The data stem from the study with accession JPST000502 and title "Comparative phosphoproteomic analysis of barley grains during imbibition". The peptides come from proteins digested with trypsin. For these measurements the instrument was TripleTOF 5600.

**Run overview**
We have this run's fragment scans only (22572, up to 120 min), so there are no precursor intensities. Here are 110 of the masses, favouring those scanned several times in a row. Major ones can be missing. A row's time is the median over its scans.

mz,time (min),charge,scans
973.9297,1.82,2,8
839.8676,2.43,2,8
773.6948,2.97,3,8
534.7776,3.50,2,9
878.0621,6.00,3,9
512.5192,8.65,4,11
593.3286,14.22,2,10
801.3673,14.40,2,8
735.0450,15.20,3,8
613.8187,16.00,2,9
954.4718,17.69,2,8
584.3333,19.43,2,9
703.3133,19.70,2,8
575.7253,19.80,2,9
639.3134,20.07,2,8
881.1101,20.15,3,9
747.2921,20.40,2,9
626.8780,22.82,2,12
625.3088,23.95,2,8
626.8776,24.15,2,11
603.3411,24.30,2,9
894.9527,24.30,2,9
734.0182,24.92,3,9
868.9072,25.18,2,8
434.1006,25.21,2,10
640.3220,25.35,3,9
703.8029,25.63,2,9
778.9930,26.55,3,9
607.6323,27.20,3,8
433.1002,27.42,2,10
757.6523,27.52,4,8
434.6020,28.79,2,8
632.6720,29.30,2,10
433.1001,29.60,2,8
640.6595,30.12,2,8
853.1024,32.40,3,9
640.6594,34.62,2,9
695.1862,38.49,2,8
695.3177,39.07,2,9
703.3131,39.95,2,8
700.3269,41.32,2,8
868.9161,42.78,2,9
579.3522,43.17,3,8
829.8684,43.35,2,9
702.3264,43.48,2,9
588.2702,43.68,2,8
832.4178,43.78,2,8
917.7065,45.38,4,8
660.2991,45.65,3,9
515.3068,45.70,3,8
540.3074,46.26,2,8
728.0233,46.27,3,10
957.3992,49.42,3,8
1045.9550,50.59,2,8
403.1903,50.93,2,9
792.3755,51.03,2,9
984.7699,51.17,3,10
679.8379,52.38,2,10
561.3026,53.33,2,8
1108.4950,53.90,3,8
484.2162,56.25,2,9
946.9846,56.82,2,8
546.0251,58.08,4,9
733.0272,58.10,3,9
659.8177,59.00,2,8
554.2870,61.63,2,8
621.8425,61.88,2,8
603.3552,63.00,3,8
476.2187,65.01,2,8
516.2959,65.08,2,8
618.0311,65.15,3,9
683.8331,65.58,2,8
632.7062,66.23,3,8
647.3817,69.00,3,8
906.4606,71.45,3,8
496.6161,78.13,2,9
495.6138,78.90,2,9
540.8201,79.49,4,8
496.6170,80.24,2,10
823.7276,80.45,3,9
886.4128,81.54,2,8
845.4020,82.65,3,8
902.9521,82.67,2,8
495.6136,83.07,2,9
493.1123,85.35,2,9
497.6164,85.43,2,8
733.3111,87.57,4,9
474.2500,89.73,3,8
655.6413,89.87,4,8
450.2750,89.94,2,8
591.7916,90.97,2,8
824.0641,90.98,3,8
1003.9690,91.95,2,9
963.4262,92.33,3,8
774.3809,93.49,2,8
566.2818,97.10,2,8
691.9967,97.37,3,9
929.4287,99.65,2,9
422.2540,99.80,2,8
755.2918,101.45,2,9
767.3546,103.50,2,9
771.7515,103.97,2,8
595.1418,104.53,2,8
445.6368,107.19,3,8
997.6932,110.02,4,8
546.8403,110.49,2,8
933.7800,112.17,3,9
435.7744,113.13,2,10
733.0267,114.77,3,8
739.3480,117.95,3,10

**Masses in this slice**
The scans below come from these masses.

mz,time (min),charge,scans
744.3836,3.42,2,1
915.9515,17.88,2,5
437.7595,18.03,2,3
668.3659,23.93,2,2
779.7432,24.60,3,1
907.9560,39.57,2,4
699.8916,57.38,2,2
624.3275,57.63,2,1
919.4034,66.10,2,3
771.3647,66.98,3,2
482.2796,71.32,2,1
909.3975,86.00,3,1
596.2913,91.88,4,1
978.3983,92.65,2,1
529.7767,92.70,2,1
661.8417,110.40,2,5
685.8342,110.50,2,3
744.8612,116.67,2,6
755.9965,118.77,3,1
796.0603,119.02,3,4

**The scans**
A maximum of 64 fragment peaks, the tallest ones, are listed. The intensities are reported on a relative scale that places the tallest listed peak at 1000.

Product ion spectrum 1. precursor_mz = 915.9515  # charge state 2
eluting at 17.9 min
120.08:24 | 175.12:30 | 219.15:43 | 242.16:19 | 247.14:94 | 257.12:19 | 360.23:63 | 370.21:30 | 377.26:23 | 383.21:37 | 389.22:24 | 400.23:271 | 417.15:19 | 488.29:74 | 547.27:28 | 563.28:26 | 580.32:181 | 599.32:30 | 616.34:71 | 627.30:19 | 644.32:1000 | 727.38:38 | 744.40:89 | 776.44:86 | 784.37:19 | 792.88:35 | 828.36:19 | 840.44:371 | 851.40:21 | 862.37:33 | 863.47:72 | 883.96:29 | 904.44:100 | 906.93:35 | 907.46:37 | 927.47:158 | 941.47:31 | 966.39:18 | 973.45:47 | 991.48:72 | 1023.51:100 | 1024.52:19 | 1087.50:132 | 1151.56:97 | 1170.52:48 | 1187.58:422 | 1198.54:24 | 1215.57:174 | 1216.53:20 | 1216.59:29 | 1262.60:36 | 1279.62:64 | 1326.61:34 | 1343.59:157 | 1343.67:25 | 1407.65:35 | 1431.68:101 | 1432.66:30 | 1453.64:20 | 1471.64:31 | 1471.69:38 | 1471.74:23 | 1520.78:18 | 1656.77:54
Putative peptide: VFLQQQC(cam)SPVPM(ox)PQR - 0.99
Explained peaks: y(1) 175.12 | y(3) 400.23 | y(4) 547.27 | y(5) 644.32 | y(7) 840.44 | y(8) 927.47 | y(9) 1087.50 | y(10) 1215.57 | y(12) 1471.69 | y(13)++ 792.88 | b(2) 247.14 | b(3) 360.23 | b(4) 488.29 | b(5) 616.34 | b(6) 744.40 | b(7) 904.44 | b(8) 991.48 | b(10) 1187.58 | b(12) 1431.68 | b(14) 1656.77 | y(3)-NH3 383.21 | y(5)-CH4SO 580.32 | y(7)-CH4SO 776.44 | y(9)-CH4SO 1023.51 | y(10)-CH4SO 1151.56 | y(10)-NH3 1198.54 | y(11)-CH4SO 1279.62 | y(11)-NH3 1326.61 | y(13)-NH3++ 784.37 | b(5)-NH3 599.32 | b(6)-NH3 727.38 | b(8)-H2O 973.45 | a(2) 219.15 | precursor-CH4SO++ 883.96 | precursor-H2O++ 906.93 | internal LQQ 370.21 | internal FLQ 389.22 | internal QQC(cam) 417.15

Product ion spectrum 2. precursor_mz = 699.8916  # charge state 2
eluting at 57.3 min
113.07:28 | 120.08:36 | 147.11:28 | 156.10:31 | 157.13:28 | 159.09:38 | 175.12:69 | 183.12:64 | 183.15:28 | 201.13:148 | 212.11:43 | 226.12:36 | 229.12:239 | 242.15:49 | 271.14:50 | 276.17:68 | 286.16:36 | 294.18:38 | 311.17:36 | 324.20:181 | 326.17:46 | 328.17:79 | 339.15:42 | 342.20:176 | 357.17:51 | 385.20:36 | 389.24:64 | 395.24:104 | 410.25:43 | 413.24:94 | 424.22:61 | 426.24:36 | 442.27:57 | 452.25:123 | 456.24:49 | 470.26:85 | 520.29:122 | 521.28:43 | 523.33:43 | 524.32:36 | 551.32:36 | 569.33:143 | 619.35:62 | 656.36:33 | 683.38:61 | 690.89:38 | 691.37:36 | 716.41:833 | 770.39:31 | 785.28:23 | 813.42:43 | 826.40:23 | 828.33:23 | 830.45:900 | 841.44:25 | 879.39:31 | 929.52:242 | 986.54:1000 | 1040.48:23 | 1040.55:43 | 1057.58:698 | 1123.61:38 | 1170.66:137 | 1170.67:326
Putative peptide: EVLAGVNPVMITR - 0.99
Explained peaks: y(1) 175.12 | y(2) 276.17 | y(3) 389.24 | y(4) 520.29 | y(5) 619.35 | y(6) 716.41 | y(7) 830.45 | y(8) 929.52 | y(9) 986.54 | y(10) 1057.58 | y(11) 1170.67 | b(2) 229.12 | b(3) 342.20 | b(4) 413.24 | b(5) 470.26 | b(6) 569.33 | b(7) 683.38 | b(11) 1123.61 | y(7)-NH3 813.42 | y(10)-NH3 1040.55 | b(3)-H2O 324.20 | b(5)-H2O 452.25 | b(6)-H2O 551.32 | a(2) 201.13 | precursor-H2O++ 690.89 | precursor-NH3++ 691.37

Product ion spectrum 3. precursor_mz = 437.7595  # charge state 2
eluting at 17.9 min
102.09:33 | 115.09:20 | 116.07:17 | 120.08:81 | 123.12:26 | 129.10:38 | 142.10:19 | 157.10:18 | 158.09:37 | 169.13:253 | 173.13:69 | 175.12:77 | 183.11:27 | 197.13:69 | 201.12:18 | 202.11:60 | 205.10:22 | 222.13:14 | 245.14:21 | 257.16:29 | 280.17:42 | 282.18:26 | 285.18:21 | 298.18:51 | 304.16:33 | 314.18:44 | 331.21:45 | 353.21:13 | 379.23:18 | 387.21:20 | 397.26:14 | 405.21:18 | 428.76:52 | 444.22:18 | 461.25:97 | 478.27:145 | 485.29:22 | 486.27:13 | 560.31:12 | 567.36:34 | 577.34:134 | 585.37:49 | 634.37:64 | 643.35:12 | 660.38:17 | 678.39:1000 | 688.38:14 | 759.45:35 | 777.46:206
Putative peptide: PVTVFGVR - 0.99
Explained peaks: y(1) 175.12 | y(3) 331.21 | y(4) 478.27 | y(5) 577.34 | y(6) 678.39 | y(7) 777.46 | b(2) 197.13 | b(3) 298.18 | y(1)-NH3 158.09 | y(2)-NH3 257.16 | y(3)-NH3 314.18 | y(4)-NH3 461.25 | y(5)-NH3 560.31 | y(6)-H2O 660.38 | y(7)-H2O 759.45 | b(3)-H2O 280.17 | b(4)-H2O 379.23 | a(2) 169.13 | precursor-H2O++ 428.76 | internal VT-CO 173.13 | internal VT 201.12 | internal FG 205.10 | internal VFG 304.16 | internal TVFG 405.21 | imm. F 120.08

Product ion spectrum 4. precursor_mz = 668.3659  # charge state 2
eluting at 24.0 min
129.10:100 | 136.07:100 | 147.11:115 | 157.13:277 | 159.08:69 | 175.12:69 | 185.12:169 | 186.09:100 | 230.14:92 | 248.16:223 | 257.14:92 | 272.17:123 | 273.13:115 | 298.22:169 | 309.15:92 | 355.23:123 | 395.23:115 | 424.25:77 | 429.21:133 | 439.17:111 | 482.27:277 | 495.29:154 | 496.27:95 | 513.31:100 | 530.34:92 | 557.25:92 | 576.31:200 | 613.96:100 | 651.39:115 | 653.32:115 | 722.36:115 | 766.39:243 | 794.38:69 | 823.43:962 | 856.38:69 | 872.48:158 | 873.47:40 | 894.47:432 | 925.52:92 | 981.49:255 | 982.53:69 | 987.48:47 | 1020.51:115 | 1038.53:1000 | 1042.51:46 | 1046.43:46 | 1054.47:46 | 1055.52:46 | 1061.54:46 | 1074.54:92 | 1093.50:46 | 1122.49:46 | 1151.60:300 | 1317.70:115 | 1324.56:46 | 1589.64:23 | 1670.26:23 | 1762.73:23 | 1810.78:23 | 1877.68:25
Putative peptide: ALIGSAGVGQSFTK - 0.99
Explained peaks: y(1) 147.11 | y(2) 248.16 | y(3) 395.23 | y(4) 482.27 | y(8) 823.43 | y(9) 894.47 | y(10) 981.49 | y(11) 1038.53 | y(12) 1151.60 | y(12)++ 576.31 | b(3) 298.22 | b(4) 355.23 | b(6) 513.31 | y(1)-H2O 129.10 | y(11)-H2O 1020.51 | b(5)-H2O 424.25 | b(6)-H2O 495.29 | b(8)-H2O 651.39 | a(2) 157.13 | internal GQ 186.09

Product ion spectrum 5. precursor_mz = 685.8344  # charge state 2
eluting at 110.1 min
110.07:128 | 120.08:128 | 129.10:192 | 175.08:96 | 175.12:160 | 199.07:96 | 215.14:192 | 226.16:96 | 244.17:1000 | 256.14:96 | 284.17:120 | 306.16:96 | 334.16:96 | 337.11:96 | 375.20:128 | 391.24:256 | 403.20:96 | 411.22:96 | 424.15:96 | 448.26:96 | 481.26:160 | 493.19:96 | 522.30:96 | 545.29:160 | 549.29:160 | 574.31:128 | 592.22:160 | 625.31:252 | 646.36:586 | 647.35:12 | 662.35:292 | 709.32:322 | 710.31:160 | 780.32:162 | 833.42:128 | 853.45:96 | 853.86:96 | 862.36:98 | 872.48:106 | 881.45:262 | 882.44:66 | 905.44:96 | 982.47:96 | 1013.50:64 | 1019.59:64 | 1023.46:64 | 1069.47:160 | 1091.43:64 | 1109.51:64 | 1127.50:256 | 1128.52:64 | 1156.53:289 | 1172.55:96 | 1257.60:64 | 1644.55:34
Putative peptide: LTSSGKC(triox)PTGFPK - 0.85
Explained peaks: y(2) 244.17 | y(3) 391.24 | y(4) 448.26 | y(6) 646.36 | y(9) 982.47 | y(11) 1156.53 | y(12) 1257.60 | b(2) 215.14 | b(6) 574.31 | b(11) 1127.50 | y(1)-H2O 129.10 | y(7)-NH3 780.32 | b(3)-H2O 284.17 | b(11)-H2O 1109.51 | internal SGKC(triox) 424.15 | imm. F 120.08

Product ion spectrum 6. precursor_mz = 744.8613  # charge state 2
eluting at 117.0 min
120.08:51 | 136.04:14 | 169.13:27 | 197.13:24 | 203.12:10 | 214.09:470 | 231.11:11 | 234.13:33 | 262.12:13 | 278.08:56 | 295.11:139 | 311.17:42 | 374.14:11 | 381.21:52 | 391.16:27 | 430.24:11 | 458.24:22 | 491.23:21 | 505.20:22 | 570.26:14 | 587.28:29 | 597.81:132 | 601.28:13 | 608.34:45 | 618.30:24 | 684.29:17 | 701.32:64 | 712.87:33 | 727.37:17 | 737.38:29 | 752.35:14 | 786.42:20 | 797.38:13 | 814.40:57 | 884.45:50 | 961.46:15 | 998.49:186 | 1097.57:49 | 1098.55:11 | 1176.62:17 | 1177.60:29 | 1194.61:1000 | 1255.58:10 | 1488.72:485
Putative peptide: unknown

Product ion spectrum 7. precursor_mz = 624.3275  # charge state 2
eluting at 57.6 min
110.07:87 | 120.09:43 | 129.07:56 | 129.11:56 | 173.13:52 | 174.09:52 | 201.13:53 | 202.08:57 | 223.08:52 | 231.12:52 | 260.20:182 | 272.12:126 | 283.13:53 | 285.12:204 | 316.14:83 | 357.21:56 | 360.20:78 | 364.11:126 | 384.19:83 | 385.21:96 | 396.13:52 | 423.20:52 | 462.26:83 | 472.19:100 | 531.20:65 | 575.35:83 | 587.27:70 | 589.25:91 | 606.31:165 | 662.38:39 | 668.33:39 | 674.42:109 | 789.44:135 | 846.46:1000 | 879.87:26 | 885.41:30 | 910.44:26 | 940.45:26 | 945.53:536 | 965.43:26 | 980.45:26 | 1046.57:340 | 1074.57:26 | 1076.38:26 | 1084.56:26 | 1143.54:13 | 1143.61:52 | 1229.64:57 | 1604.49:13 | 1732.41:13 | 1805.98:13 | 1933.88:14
Putative peptide: NSTVGDVLSDIK - 0.99
Explained peaks: y(2) 260.20 | y(4) 462.26 | y(5) 575.35 | y(6) 674.42 | y(7) 789.44 | y(8) 846.46 | y(9) 945.53 | y(10) 1046.57 | b(2) 202.08 | y(3)-H2O 357.21 | b(3)-H2O 285.12 | b(4)-H2O 384.19 | a(2) 174.09 | internal TV 201.13 | internal VGD 272.12

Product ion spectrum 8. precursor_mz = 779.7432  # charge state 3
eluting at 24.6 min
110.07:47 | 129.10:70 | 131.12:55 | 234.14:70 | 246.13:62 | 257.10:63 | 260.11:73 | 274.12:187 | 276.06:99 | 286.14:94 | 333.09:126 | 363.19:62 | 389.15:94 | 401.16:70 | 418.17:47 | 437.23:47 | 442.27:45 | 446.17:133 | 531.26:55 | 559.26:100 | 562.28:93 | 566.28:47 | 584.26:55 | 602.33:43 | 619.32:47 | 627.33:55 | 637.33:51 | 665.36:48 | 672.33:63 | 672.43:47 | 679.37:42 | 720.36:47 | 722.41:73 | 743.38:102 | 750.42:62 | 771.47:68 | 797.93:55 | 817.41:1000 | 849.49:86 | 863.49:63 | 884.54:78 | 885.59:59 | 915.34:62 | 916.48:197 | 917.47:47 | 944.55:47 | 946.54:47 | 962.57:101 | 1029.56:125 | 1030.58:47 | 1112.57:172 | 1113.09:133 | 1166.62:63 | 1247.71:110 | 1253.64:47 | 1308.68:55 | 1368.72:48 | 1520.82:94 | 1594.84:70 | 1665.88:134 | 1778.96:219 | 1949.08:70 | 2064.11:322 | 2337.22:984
Putative peptide: IC(cam)DGILALLDSHLVPSAGAAESK - 0.99
Explained peaks: y(2) 234.14 | y(3) 363.19 | y(6) 562.28 | y(8) 720.36 | y(9) 817.41 | y(10) 916.48 | y(11) 1029.56 | y(12) 1166.62 | y(13) 1253.64 | y(13)++ 627.33 | y(16) 1594.84 | y(16)++ 797.93 | y(17) 1665.88 | y(18) 1778.96 | y(19)++ 946.54 | y(20) 1949.08 | y(21) 2064.11 | y(22)++ 1112.57 | b(2) 274.12 | b(3) 389.15 | b(4) 446.17 | b(5) 559.26 | b(6) 672.33 | b(7) 743.38 | b(12) 1308.68 | b(14) 1520.82 | y(1)-H2O 129.10 | a(2) 246.13 | a(5) 531.26 | precursor 2337.22 | internal C(cam)DG 333.09 | imm. H 110.07

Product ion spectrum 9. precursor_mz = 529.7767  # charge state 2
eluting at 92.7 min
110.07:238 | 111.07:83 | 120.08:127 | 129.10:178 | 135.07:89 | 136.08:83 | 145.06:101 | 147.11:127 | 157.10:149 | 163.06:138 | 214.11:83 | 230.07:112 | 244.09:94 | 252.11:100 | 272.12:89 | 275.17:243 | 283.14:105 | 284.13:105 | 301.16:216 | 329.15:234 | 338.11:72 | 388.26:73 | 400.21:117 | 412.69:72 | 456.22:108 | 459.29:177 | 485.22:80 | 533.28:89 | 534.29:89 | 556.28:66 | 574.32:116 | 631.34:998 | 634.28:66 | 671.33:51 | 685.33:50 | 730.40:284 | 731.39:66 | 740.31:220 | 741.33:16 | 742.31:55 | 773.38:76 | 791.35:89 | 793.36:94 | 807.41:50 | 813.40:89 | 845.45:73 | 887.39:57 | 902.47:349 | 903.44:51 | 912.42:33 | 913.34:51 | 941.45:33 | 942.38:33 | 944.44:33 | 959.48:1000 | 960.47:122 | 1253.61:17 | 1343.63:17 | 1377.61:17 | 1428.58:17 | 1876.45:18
Putative peptide: VGGDVGDALGAK - 0.99
Explained peaks: y(1) 147.11 | y(3) 275.17 | y(5) 459.29 | y(6) 574.32 | y(7) 631.34 | y(8) 730.40 | y(9) 845.45 | y(10) 902.47 | y(11) 959.48 | b(3) 214.11 | b(4) 329.15 | y(11)-H2O 941.45 | a(2) 129.10 | internal GDV 272.12

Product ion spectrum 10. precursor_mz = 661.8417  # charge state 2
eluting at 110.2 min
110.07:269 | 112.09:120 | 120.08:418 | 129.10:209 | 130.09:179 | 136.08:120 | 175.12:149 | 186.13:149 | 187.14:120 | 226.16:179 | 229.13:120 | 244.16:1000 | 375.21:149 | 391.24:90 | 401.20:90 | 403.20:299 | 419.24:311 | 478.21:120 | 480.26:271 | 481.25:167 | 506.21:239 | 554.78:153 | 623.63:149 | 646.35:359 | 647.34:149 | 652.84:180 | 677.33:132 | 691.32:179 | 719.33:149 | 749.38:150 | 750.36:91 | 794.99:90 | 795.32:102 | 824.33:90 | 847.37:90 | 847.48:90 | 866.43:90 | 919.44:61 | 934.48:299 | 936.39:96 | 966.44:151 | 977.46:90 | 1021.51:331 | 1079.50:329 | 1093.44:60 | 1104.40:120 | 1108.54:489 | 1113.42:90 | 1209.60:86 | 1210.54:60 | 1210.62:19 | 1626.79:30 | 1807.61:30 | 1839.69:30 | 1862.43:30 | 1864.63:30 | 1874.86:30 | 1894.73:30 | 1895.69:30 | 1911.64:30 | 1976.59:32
Against scan 5, the neutral mass is about 47.99 Da lighter. Recurring here: scan 5's y(2), y(3) and y(6). Shifted by that mass: that scan's b(11) to 1079.50, y(9) to 934.48, y(11) to 1108.54, y(12) to 1209.60.
Putative peptide: LTSSGKCPTGFPK - 0.99
Explained peaks: y(2) 244.16 | y(3) 391.24 | y(6) 646.35 | y(9) 934.48 | y(10) 1021.51 | y(11) 1108.54 | y(11)++ 554.78 | y(12) 1209.60 | b(7) 677.33 | b(11) 1079.50 | y(1)-H2O 129.10 | a(2) 187.14 | precursor-H2O++ 652.84 | imm. F 120.08

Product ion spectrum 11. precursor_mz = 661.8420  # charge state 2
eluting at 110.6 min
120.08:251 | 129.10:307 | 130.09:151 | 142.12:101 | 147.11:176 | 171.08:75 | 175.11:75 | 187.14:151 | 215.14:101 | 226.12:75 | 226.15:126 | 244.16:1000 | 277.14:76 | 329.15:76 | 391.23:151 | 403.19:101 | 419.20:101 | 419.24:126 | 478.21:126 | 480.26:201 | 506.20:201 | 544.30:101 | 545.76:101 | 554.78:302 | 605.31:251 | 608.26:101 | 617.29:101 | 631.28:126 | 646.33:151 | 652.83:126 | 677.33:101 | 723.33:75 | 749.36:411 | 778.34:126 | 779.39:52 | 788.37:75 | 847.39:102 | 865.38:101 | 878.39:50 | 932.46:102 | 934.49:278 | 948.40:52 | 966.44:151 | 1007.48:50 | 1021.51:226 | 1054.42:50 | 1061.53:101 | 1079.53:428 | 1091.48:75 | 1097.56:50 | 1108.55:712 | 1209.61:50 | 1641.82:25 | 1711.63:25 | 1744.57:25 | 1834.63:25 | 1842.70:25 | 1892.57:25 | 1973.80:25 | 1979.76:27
Same precursor as scan 10 and at about the same time. The peaks in common include that scan's b(11), y(2), y(3), y(9), y(10), y(11), y(11)++ and y(12).
Putative peptide: LTSSGKCPTGFPK - 0.99
Explained peaks: y(1) 147.11 | y(2) 244.16 | y(3) 391.23 | y(7) 749.36 | y(9) 934.49 | y(10) 1021.51 | y(11) 1108.55 | y(11)++ 554.78 | y(12) 1209.61 | y(12)++ 605.31 | b(2) 215.14 | b(7) 677.33 | b(10) 932.46 | b(11) 1079.53 | b(11)-H2O 1061.53 | a(2) 187.14 | precursor-H2O++ 652.83 | imm. F 120.08

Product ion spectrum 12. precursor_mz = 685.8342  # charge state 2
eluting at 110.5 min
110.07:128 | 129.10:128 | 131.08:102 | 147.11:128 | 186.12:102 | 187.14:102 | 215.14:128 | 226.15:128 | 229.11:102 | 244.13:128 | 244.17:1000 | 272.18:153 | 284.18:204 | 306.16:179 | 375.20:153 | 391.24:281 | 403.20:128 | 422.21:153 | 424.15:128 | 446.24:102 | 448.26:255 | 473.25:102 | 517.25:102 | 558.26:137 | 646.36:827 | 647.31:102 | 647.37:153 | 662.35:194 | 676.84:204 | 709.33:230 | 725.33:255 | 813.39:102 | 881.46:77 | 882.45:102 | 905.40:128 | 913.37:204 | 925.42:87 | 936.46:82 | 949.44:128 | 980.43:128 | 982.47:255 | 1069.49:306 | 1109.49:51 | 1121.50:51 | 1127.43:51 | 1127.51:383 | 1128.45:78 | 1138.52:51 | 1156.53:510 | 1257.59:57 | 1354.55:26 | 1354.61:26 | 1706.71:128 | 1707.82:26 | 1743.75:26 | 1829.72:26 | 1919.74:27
Same precursor as scan 5 and at about the same time. Shared peaks include that scan's b(11), y(2), y(3), y(4), y(6), y(9), y(11) and y(12).
Putative peptide: LTSSGKC(triox)PTGFPK - 0.85
Explained peaks: y(1) 147.11 | y(2) 244.17 | y(3) 391.24 | y(4) 448.26 | y(6) 646.36 | y(9) 982.47 | y(10) 1069.49 | y(11) 1156.53 | y(12) 1257.59 | b(2) 215.14 | b(7) 725.33 | b(10) 980.43 | b(11) 1127.51 | y(1)-H2O 129.10 | y(11)-H2O 1138.52 | b(9)-H2O 905.40 | b(11)-H2O 1109.49 | a(2) 187.14 | precursor-H2O++ 676.84 | internal PTGF 403.20 | internal SGKC(triox) 424.15

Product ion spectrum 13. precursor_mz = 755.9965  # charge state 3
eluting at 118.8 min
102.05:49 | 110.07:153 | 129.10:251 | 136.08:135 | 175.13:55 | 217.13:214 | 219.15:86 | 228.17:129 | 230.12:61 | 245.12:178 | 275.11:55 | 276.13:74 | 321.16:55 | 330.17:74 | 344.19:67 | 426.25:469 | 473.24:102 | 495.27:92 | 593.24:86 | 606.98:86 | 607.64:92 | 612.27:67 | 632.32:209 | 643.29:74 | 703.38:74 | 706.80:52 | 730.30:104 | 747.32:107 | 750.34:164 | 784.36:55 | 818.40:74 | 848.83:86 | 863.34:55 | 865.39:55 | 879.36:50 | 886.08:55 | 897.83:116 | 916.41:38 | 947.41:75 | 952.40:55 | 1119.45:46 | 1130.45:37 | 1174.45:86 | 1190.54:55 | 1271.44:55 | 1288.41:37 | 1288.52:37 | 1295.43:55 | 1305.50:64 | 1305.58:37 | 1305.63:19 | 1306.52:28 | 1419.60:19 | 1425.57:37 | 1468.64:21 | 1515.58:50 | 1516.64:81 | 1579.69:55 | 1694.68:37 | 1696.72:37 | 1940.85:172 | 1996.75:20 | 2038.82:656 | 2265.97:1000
Putative peptide: VKPFVEYDNEEDAHS(ph)PPGR - 0.99
Explained peaks: y(4) 426.25 | y(5) 593.24 | y(6) 730.30 | y(10) 1174.45 | y(17) 2038.82 | b(2) 228.17 | y(5)-H3PO4 495.27 | y(8)-H3PO4 818.40 | y(15)-H3PO4 1696.72 | y(17)-H3PO4 1940.85 | precursor 2265.97 | internal PFVE 473.24 | imm. H 110.07 | imm. Y 136.08

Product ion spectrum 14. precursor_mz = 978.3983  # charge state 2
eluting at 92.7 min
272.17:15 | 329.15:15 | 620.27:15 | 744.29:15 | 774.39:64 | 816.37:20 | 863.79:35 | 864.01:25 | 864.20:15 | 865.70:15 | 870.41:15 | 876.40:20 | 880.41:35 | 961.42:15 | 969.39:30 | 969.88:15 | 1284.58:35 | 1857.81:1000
Putative peptide: no peptide assigned

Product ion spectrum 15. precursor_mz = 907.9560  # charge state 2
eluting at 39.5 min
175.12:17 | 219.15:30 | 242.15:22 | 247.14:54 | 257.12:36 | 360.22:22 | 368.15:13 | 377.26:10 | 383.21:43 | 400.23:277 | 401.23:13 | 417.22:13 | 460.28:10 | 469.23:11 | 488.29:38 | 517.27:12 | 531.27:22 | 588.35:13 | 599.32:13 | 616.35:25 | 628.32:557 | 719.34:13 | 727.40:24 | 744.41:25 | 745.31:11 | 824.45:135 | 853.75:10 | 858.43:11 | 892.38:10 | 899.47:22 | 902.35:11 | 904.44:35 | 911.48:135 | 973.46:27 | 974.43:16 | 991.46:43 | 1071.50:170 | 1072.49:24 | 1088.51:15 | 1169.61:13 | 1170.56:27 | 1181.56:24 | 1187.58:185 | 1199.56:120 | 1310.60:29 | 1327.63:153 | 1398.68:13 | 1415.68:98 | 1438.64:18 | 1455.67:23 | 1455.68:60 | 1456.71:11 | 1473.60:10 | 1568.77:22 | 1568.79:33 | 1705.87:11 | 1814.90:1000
Against scan 1, the neutral mass is about 15.99 Da lighter. The peaks in common include scan 1's b(4), b(5), b(6), b(7), b(8), b(10), y(1) and y(3). Shifted by that mass: scan 1's b(12) to 1415.68, y(4) to 531.27, y(5) to 628.32, y(7) to 824.45, y(8) to 911.48.
Putative peptide: VFLQQQC(cam)SPVPMPQR - 0.99
Explained peaks: y(1) 175.12 | y(3) 400.23 | y(4) 531.27 | y(5) 628.32 | y(6) 727.40 | y(7) 824.45 | y(8) 911.48 | y(9) 1071.50 | y(10) 1199.56 | y(11) 1327.63 | y(12) 1455.68 | y(13) 1568.77 | y(14)++ 858.43 | b(2) 247.14 | b(3) 360.22 | b(4) 488.29 | b(5) 616.35 | b(6) 744.41 | b(7) 904.44 | b(8) 991.46 | b(9) 1088.51 | b(10) 1187.58 | b(12) 1415.68 | y(3)-NH3 383.21 | y(10)-H2O 1181.56 | y(11)-NH3 1310.60 | y(12)-NH3 1438.64 | y(12)-H2O++ 719.34 | b(5)-NH3 599.32 | b(8)-H2O 973.46 | b(8)-NH3 974.43 | b(10)-NH3 1170.56 | b(12)-NH3 1398.68 | a(2) 219.15 | a(5) 588.35 | precursor 1814.90 | internal LQ 242.15 | internal QQ 257.12

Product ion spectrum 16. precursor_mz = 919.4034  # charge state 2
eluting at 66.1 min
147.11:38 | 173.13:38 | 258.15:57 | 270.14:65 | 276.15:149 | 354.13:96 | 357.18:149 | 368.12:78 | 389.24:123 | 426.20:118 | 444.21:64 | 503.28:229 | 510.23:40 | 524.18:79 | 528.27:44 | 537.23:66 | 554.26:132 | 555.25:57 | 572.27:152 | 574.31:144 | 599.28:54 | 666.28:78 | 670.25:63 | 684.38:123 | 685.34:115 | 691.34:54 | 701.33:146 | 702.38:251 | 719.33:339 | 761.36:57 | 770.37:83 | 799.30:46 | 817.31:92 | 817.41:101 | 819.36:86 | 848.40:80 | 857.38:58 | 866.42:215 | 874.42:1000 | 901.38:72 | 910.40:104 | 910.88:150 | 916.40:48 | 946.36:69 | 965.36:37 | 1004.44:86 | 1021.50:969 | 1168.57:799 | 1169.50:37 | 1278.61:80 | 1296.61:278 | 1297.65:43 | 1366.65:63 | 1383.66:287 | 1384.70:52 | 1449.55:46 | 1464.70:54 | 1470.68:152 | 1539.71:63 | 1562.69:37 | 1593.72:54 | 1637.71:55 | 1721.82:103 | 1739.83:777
Putative peptide: SIS(ph)SSQFFGDQANLEK - 0.90 / S(ph)ISSSQFFGDQANLEK - 0.05
The fragments leave the site open.
Explained peaks under the best match: y(2) 276.15 | y(3) 389.24 | y(4) 503.28 | y(5) 574.31 | y(6) 702.38 | y(7) 817.41 | y(8) 874.42 | y(9) 1021.50 | y(10) 1168.57 | y(11) 1296.61 | y(12) 1383.66 | y(13) 1470.68 | y(14) 1637.71 | y(14)++ 819.36 | b(3) 368.12 | b(6) 670.25 | b(7) 817.31 | b(13) 1449.55 | y(2)-H2O 258.15 | y(6)-NH3 685.34 | y(11)-H2O 1278.61 | y(12)-NH3 1366.65 | y(14)-H3PO4 1539.71 | y(14)-H3PO4++ 770.37 | b(3)-H3PO4 270.14 | b(4)-H3PO4 357.18 | b(5)-H3PO4 444.21 | b(5)-H2O 524.18 | b(6)-H3PO4 572.27 | b(7)-H3PO4 719.33 | b(7)-H2O 799.30 | b(8)-H3PO4 866.42 | b(8)-H2O 946.36 | b(14)-H3PO4 1464.70 | b(15)-H3PO4 1593.72 | precursor-H2O++ 910.40 | precursor-NH3++ 910.88

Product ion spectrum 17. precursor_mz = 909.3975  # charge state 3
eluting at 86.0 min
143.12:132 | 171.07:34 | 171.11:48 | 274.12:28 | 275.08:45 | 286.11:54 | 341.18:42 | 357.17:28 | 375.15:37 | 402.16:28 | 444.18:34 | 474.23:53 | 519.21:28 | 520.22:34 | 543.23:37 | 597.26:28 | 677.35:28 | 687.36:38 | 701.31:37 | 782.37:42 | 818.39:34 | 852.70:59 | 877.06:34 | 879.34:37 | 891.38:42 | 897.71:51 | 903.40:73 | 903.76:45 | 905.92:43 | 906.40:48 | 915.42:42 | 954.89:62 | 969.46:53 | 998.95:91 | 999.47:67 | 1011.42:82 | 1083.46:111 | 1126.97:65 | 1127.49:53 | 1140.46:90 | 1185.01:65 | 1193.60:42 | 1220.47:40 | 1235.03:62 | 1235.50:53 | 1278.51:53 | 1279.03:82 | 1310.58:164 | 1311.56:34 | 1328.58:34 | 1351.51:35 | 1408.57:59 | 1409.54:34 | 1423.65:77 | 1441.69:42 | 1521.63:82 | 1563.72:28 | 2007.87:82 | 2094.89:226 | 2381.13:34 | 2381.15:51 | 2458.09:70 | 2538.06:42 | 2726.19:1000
Putative peptide: GISTDSASVNC(cam)LLGLEDDNASQHS(ph)R - 0.60 / GISTDSASVNC(cam)LLGLEDDNAS(ph)QHSR - 0.40
The fragments leave the site open.
Explained peaks under the best match: y(7) 879.34 | y(11) 1351.51 | y(12) 1408.57 | y(13) 1521.63 | y(16)++ 954.89 | y(17) 2007.87 | y(18) 2094.89 | y(19)++ 1083.46 | y(20)++ 1126.97 | y(22)++ 1235.03 | y(23)+++ 852.70 | b(2) 171.11 | b(5) 474.23 | b(9) 818.39 | y(9)-H3PO4 1011.42 | y(10)-H3PO4 1140.46 | y(12)-H3PO4 1310.58 | y(13)-H3PO4 1423.65 | y(16)-H3PO4++ 905.92 | y(18)-H3PO4++ 998.95 | y(23)-H3PO4 2458.09 | y(23)-H2O 2538.06 | b(4)-H2O 341.18 | b(6)-H2O 543.23 | b(8)-H2O 701.31 | b(10)-NH3 915.42 | precursor-H2O+++ 903.40 | precursor 2726.19 | internal NC(cam) 275.08 | internal TDSA 375.15

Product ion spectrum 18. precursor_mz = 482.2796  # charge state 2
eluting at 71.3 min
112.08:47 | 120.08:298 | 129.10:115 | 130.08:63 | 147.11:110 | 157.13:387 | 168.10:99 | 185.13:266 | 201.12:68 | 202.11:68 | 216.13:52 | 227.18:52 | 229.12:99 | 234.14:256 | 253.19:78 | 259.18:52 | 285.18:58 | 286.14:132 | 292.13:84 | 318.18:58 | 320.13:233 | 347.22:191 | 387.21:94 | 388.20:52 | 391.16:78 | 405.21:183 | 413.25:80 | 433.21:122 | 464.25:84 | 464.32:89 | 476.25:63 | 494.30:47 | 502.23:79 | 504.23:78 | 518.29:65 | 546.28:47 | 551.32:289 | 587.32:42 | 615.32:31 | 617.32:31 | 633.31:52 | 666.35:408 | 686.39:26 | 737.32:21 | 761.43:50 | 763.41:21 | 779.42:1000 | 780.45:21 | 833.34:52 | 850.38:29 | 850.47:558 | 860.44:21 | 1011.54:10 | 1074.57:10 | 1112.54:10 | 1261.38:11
Putative peptide: LALDGFLSK - 0.99
Explained peaks: y(1) 147.11 | y(2) 234.14 | y(3) 347.22 | y(4) 494.30 | y(5) 551.32 | y(6) 666.35 | y(7) 779.42 | y(8) 850.47 | b(2) 185.13 | y(1)-H2O 129.10 | y(1)-NH3 130.08 | y(2)-H2O 216.13 | y(7)-H2O 761.43 | a(2) 157.13 | internal LS 201.12 | internal LD 229.12 | internal GFL 318.18 | internal DGF 320.13 | internal GFLS 405.21 | internal LDGF 433.21 | imm. F 120.08

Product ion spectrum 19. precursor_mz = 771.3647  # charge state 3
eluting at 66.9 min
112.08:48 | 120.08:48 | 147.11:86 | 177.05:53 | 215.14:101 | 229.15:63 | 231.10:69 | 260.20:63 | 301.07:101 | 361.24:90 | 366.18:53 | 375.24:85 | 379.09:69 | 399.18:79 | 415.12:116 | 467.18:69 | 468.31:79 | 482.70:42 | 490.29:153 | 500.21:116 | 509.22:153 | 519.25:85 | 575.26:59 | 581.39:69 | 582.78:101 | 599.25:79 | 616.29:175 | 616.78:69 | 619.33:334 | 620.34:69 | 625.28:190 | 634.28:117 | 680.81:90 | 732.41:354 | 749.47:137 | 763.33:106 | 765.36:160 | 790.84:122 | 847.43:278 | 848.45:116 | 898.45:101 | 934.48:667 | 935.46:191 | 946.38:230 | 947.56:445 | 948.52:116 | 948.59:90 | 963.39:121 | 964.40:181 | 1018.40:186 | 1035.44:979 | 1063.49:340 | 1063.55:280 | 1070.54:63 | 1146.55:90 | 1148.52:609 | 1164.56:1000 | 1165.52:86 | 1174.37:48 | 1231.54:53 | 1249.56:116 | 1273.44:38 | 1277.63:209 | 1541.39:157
Putative peptide: KGDFADENSAITESDIEETLK - 0.99
Explained peaks: y(1) 147.11 | y(2) 260.20 | y(4) 490.29 | y(5) 619.33 | y(6) 732.41 | y(7) 847.43 | y(8) 934.48 | y(10) 1164.56 | y(10)++ 582.78 | y(11) 1277.63 | b(5) 519.25 | b(6) 634.28 | b(7) 763.33 | b(9) 964.40 | b(9)++ 482.70 | b(10) 1035.44 | b(11) 1148.52 | b(12) 1249.56 | b(12)++ 625.28 | b(15)++ 790.84 | y(10)-H2O 1146.55 | b(9)-H2O 946.38 | b(10)-NH3 1018.40 | b(10)-H2O++ 509.22 | b(12)-H2O 1231.54 | b(12)-H2O++ 616.29 | b(12)-NH3++ 616.78 | b(13)-H2O++ 680.81 | precursor-H2O+++ 765.36 | internal TE 231.10 | imm. F 120.08

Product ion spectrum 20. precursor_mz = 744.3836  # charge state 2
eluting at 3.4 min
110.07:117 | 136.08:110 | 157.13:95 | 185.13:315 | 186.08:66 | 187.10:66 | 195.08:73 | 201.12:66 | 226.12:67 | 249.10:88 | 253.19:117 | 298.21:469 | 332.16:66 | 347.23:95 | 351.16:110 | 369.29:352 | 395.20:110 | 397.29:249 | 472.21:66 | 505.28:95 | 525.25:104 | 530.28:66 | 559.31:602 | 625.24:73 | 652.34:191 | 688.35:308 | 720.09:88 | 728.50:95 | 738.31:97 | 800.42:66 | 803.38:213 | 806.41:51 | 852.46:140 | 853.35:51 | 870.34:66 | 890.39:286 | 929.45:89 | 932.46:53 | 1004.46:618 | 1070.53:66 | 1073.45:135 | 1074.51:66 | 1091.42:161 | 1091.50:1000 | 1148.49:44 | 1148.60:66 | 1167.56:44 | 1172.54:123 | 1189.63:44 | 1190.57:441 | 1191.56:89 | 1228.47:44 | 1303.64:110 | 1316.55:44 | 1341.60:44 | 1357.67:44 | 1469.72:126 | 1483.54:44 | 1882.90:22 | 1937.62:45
Putative peptide: LALVSNSDEPDTVK - 0.99
Explained peaks: y(3) 347.23 | y(5) 559.31 | y(6) 688.35 | y(7) 803.38 | y(9) 1004.46 | y(10) 1091.50 | y(11) 1190.57 | y(12) 1303.64 | b(2) 185.13 | b(3) 298.21 | b(4) 397.29 | b(8) 800.42 | b(9) 929.45 | y(10)-H2O 1073.45 | y(11)-H2O 1172.54 | y(13)-NH3 1357.67 | a(2) 157.13 | a(4) 369.29 | internal TV 201.12

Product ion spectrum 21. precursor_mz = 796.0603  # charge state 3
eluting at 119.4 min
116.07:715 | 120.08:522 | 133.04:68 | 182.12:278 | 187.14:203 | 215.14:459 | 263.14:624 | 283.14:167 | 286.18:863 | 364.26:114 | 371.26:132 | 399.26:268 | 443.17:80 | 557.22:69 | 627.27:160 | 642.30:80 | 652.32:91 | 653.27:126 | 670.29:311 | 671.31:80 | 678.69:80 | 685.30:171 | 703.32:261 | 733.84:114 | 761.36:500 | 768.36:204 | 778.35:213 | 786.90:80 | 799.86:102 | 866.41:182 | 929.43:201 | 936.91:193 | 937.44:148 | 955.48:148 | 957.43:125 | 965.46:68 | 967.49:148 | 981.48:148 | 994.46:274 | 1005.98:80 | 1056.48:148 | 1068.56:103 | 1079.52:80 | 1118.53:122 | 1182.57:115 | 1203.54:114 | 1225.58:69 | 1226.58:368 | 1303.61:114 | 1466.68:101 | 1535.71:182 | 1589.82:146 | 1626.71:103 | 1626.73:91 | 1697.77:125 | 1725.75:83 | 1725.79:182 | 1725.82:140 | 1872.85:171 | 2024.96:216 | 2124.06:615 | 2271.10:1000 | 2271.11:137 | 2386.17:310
Putative peptide: TLALPGQC(cam)NLPTIHGGAYC(cam)VFP - 0.90
Explained peaks: y(1) 116.07 | y(2) 263.14 | y(5) 685.30 | y(18)++ 994.46 | b(2) 215.14 | b(3) 286.18 | b(4) 399.26 | b(9) 955.48 | b(10) 1068.56 | b(19) 2024.96 | b(20) 2124.06 | b(21) 2271.10 | y(17)-H2O 1872.85 | b(9)-H2O 937.44 | a(2) 187.14 | precursor 2386.17 | internal PGQ 283.14 | imm. F 120.08 | imm. C(cam) 133.04

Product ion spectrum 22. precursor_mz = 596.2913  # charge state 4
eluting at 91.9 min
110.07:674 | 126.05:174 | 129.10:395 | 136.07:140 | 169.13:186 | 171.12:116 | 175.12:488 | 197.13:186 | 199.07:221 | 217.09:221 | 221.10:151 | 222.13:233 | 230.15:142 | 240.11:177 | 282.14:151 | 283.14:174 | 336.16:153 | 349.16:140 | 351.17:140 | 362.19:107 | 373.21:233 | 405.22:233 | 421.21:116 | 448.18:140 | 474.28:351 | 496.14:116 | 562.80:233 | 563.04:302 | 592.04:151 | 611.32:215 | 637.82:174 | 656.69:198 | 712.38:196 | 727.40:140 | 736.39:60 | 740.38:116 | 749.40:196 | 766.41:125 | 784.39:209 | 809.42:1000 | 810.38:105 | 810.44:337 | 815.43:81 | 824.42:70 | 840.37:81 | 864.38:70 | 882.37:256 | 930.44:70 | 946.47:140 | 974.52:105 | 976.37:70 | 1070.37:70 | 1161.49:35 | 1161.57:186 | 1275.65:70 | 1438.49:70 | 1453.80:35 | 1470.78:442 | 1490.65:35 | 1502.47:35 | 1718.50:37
Putative peptide: ESTS(ph)PTTKPVLNTHPTHLADR - 0.60 / ES(ph)TSPTTKPVLNTHPTHLADR - 0.10 / ESTSPT(ph)TKPVLNTHPTHLADR - 0.10 / EST(ph)SPTTKPVLNTHPTHLADR - 0.05
The fragments leave the site open.
Explained peaks under the best match: y(1) 175.12 | y(5) 611.32 | y(6) 712.38 | y(7) 809.42 | y(7)++ 405.22 | y(8) 946.47 | y(10) 1161.57 | y(11)++ 637.82 | y(13) 1470.78 | b(2) 217.09 | b(2)-H2O 199.07 | b(8)-NH3++ 448.18 | precursor-NH3++++ 592.04 | internal THP 336.16 | imm. H 110.07

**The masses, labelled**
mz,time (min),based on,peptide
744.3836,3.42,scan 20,LALVSNSDEPDTVK
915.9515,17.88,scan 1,VFLQQQC(cam)SPVPM(ox)PQR
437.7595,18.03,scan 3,PVTVFGVR
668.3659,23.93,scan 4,ALIGSAGVGQSFTK
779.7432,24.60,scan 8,IC(cam)DGILALLDSHLVPSAGAAESK
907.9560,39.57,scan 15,VFLQQQC(cam)SPVPMPQR
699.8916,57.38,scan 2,EVLAGVNPVMITR
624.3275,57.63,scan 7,NSTVGDVLSDIK
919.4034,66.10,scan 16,SIS(ph)SSQFFGDQANLEK (site uncertain)
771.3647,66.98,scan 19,KGDFADENSAITESDIEETLK
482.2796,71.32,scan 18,LALDGFLSK
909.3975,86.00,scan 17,GISTDSASVNC(cam)LLGLEDDNASQHS(ph)R (site uncertain)
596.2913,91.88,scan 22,ESTS(ph)PTTKPVLNTHPTHLADR (site uncertain)
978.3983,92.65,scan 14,unknown
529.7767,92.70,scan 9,VGGDVGDALGAK
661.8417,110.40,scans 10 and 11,LTSSGKCPTGFPK
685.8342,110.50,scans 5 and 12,LTSSGKC(triox)PTGFPK
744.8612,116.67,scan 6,unknown
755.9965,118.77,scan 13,VKPFVEYDNEEDAHS(ph)PPGR
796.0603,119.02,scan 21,TLALPGQC(cam)NLPTIHGGAYC(cam)VFP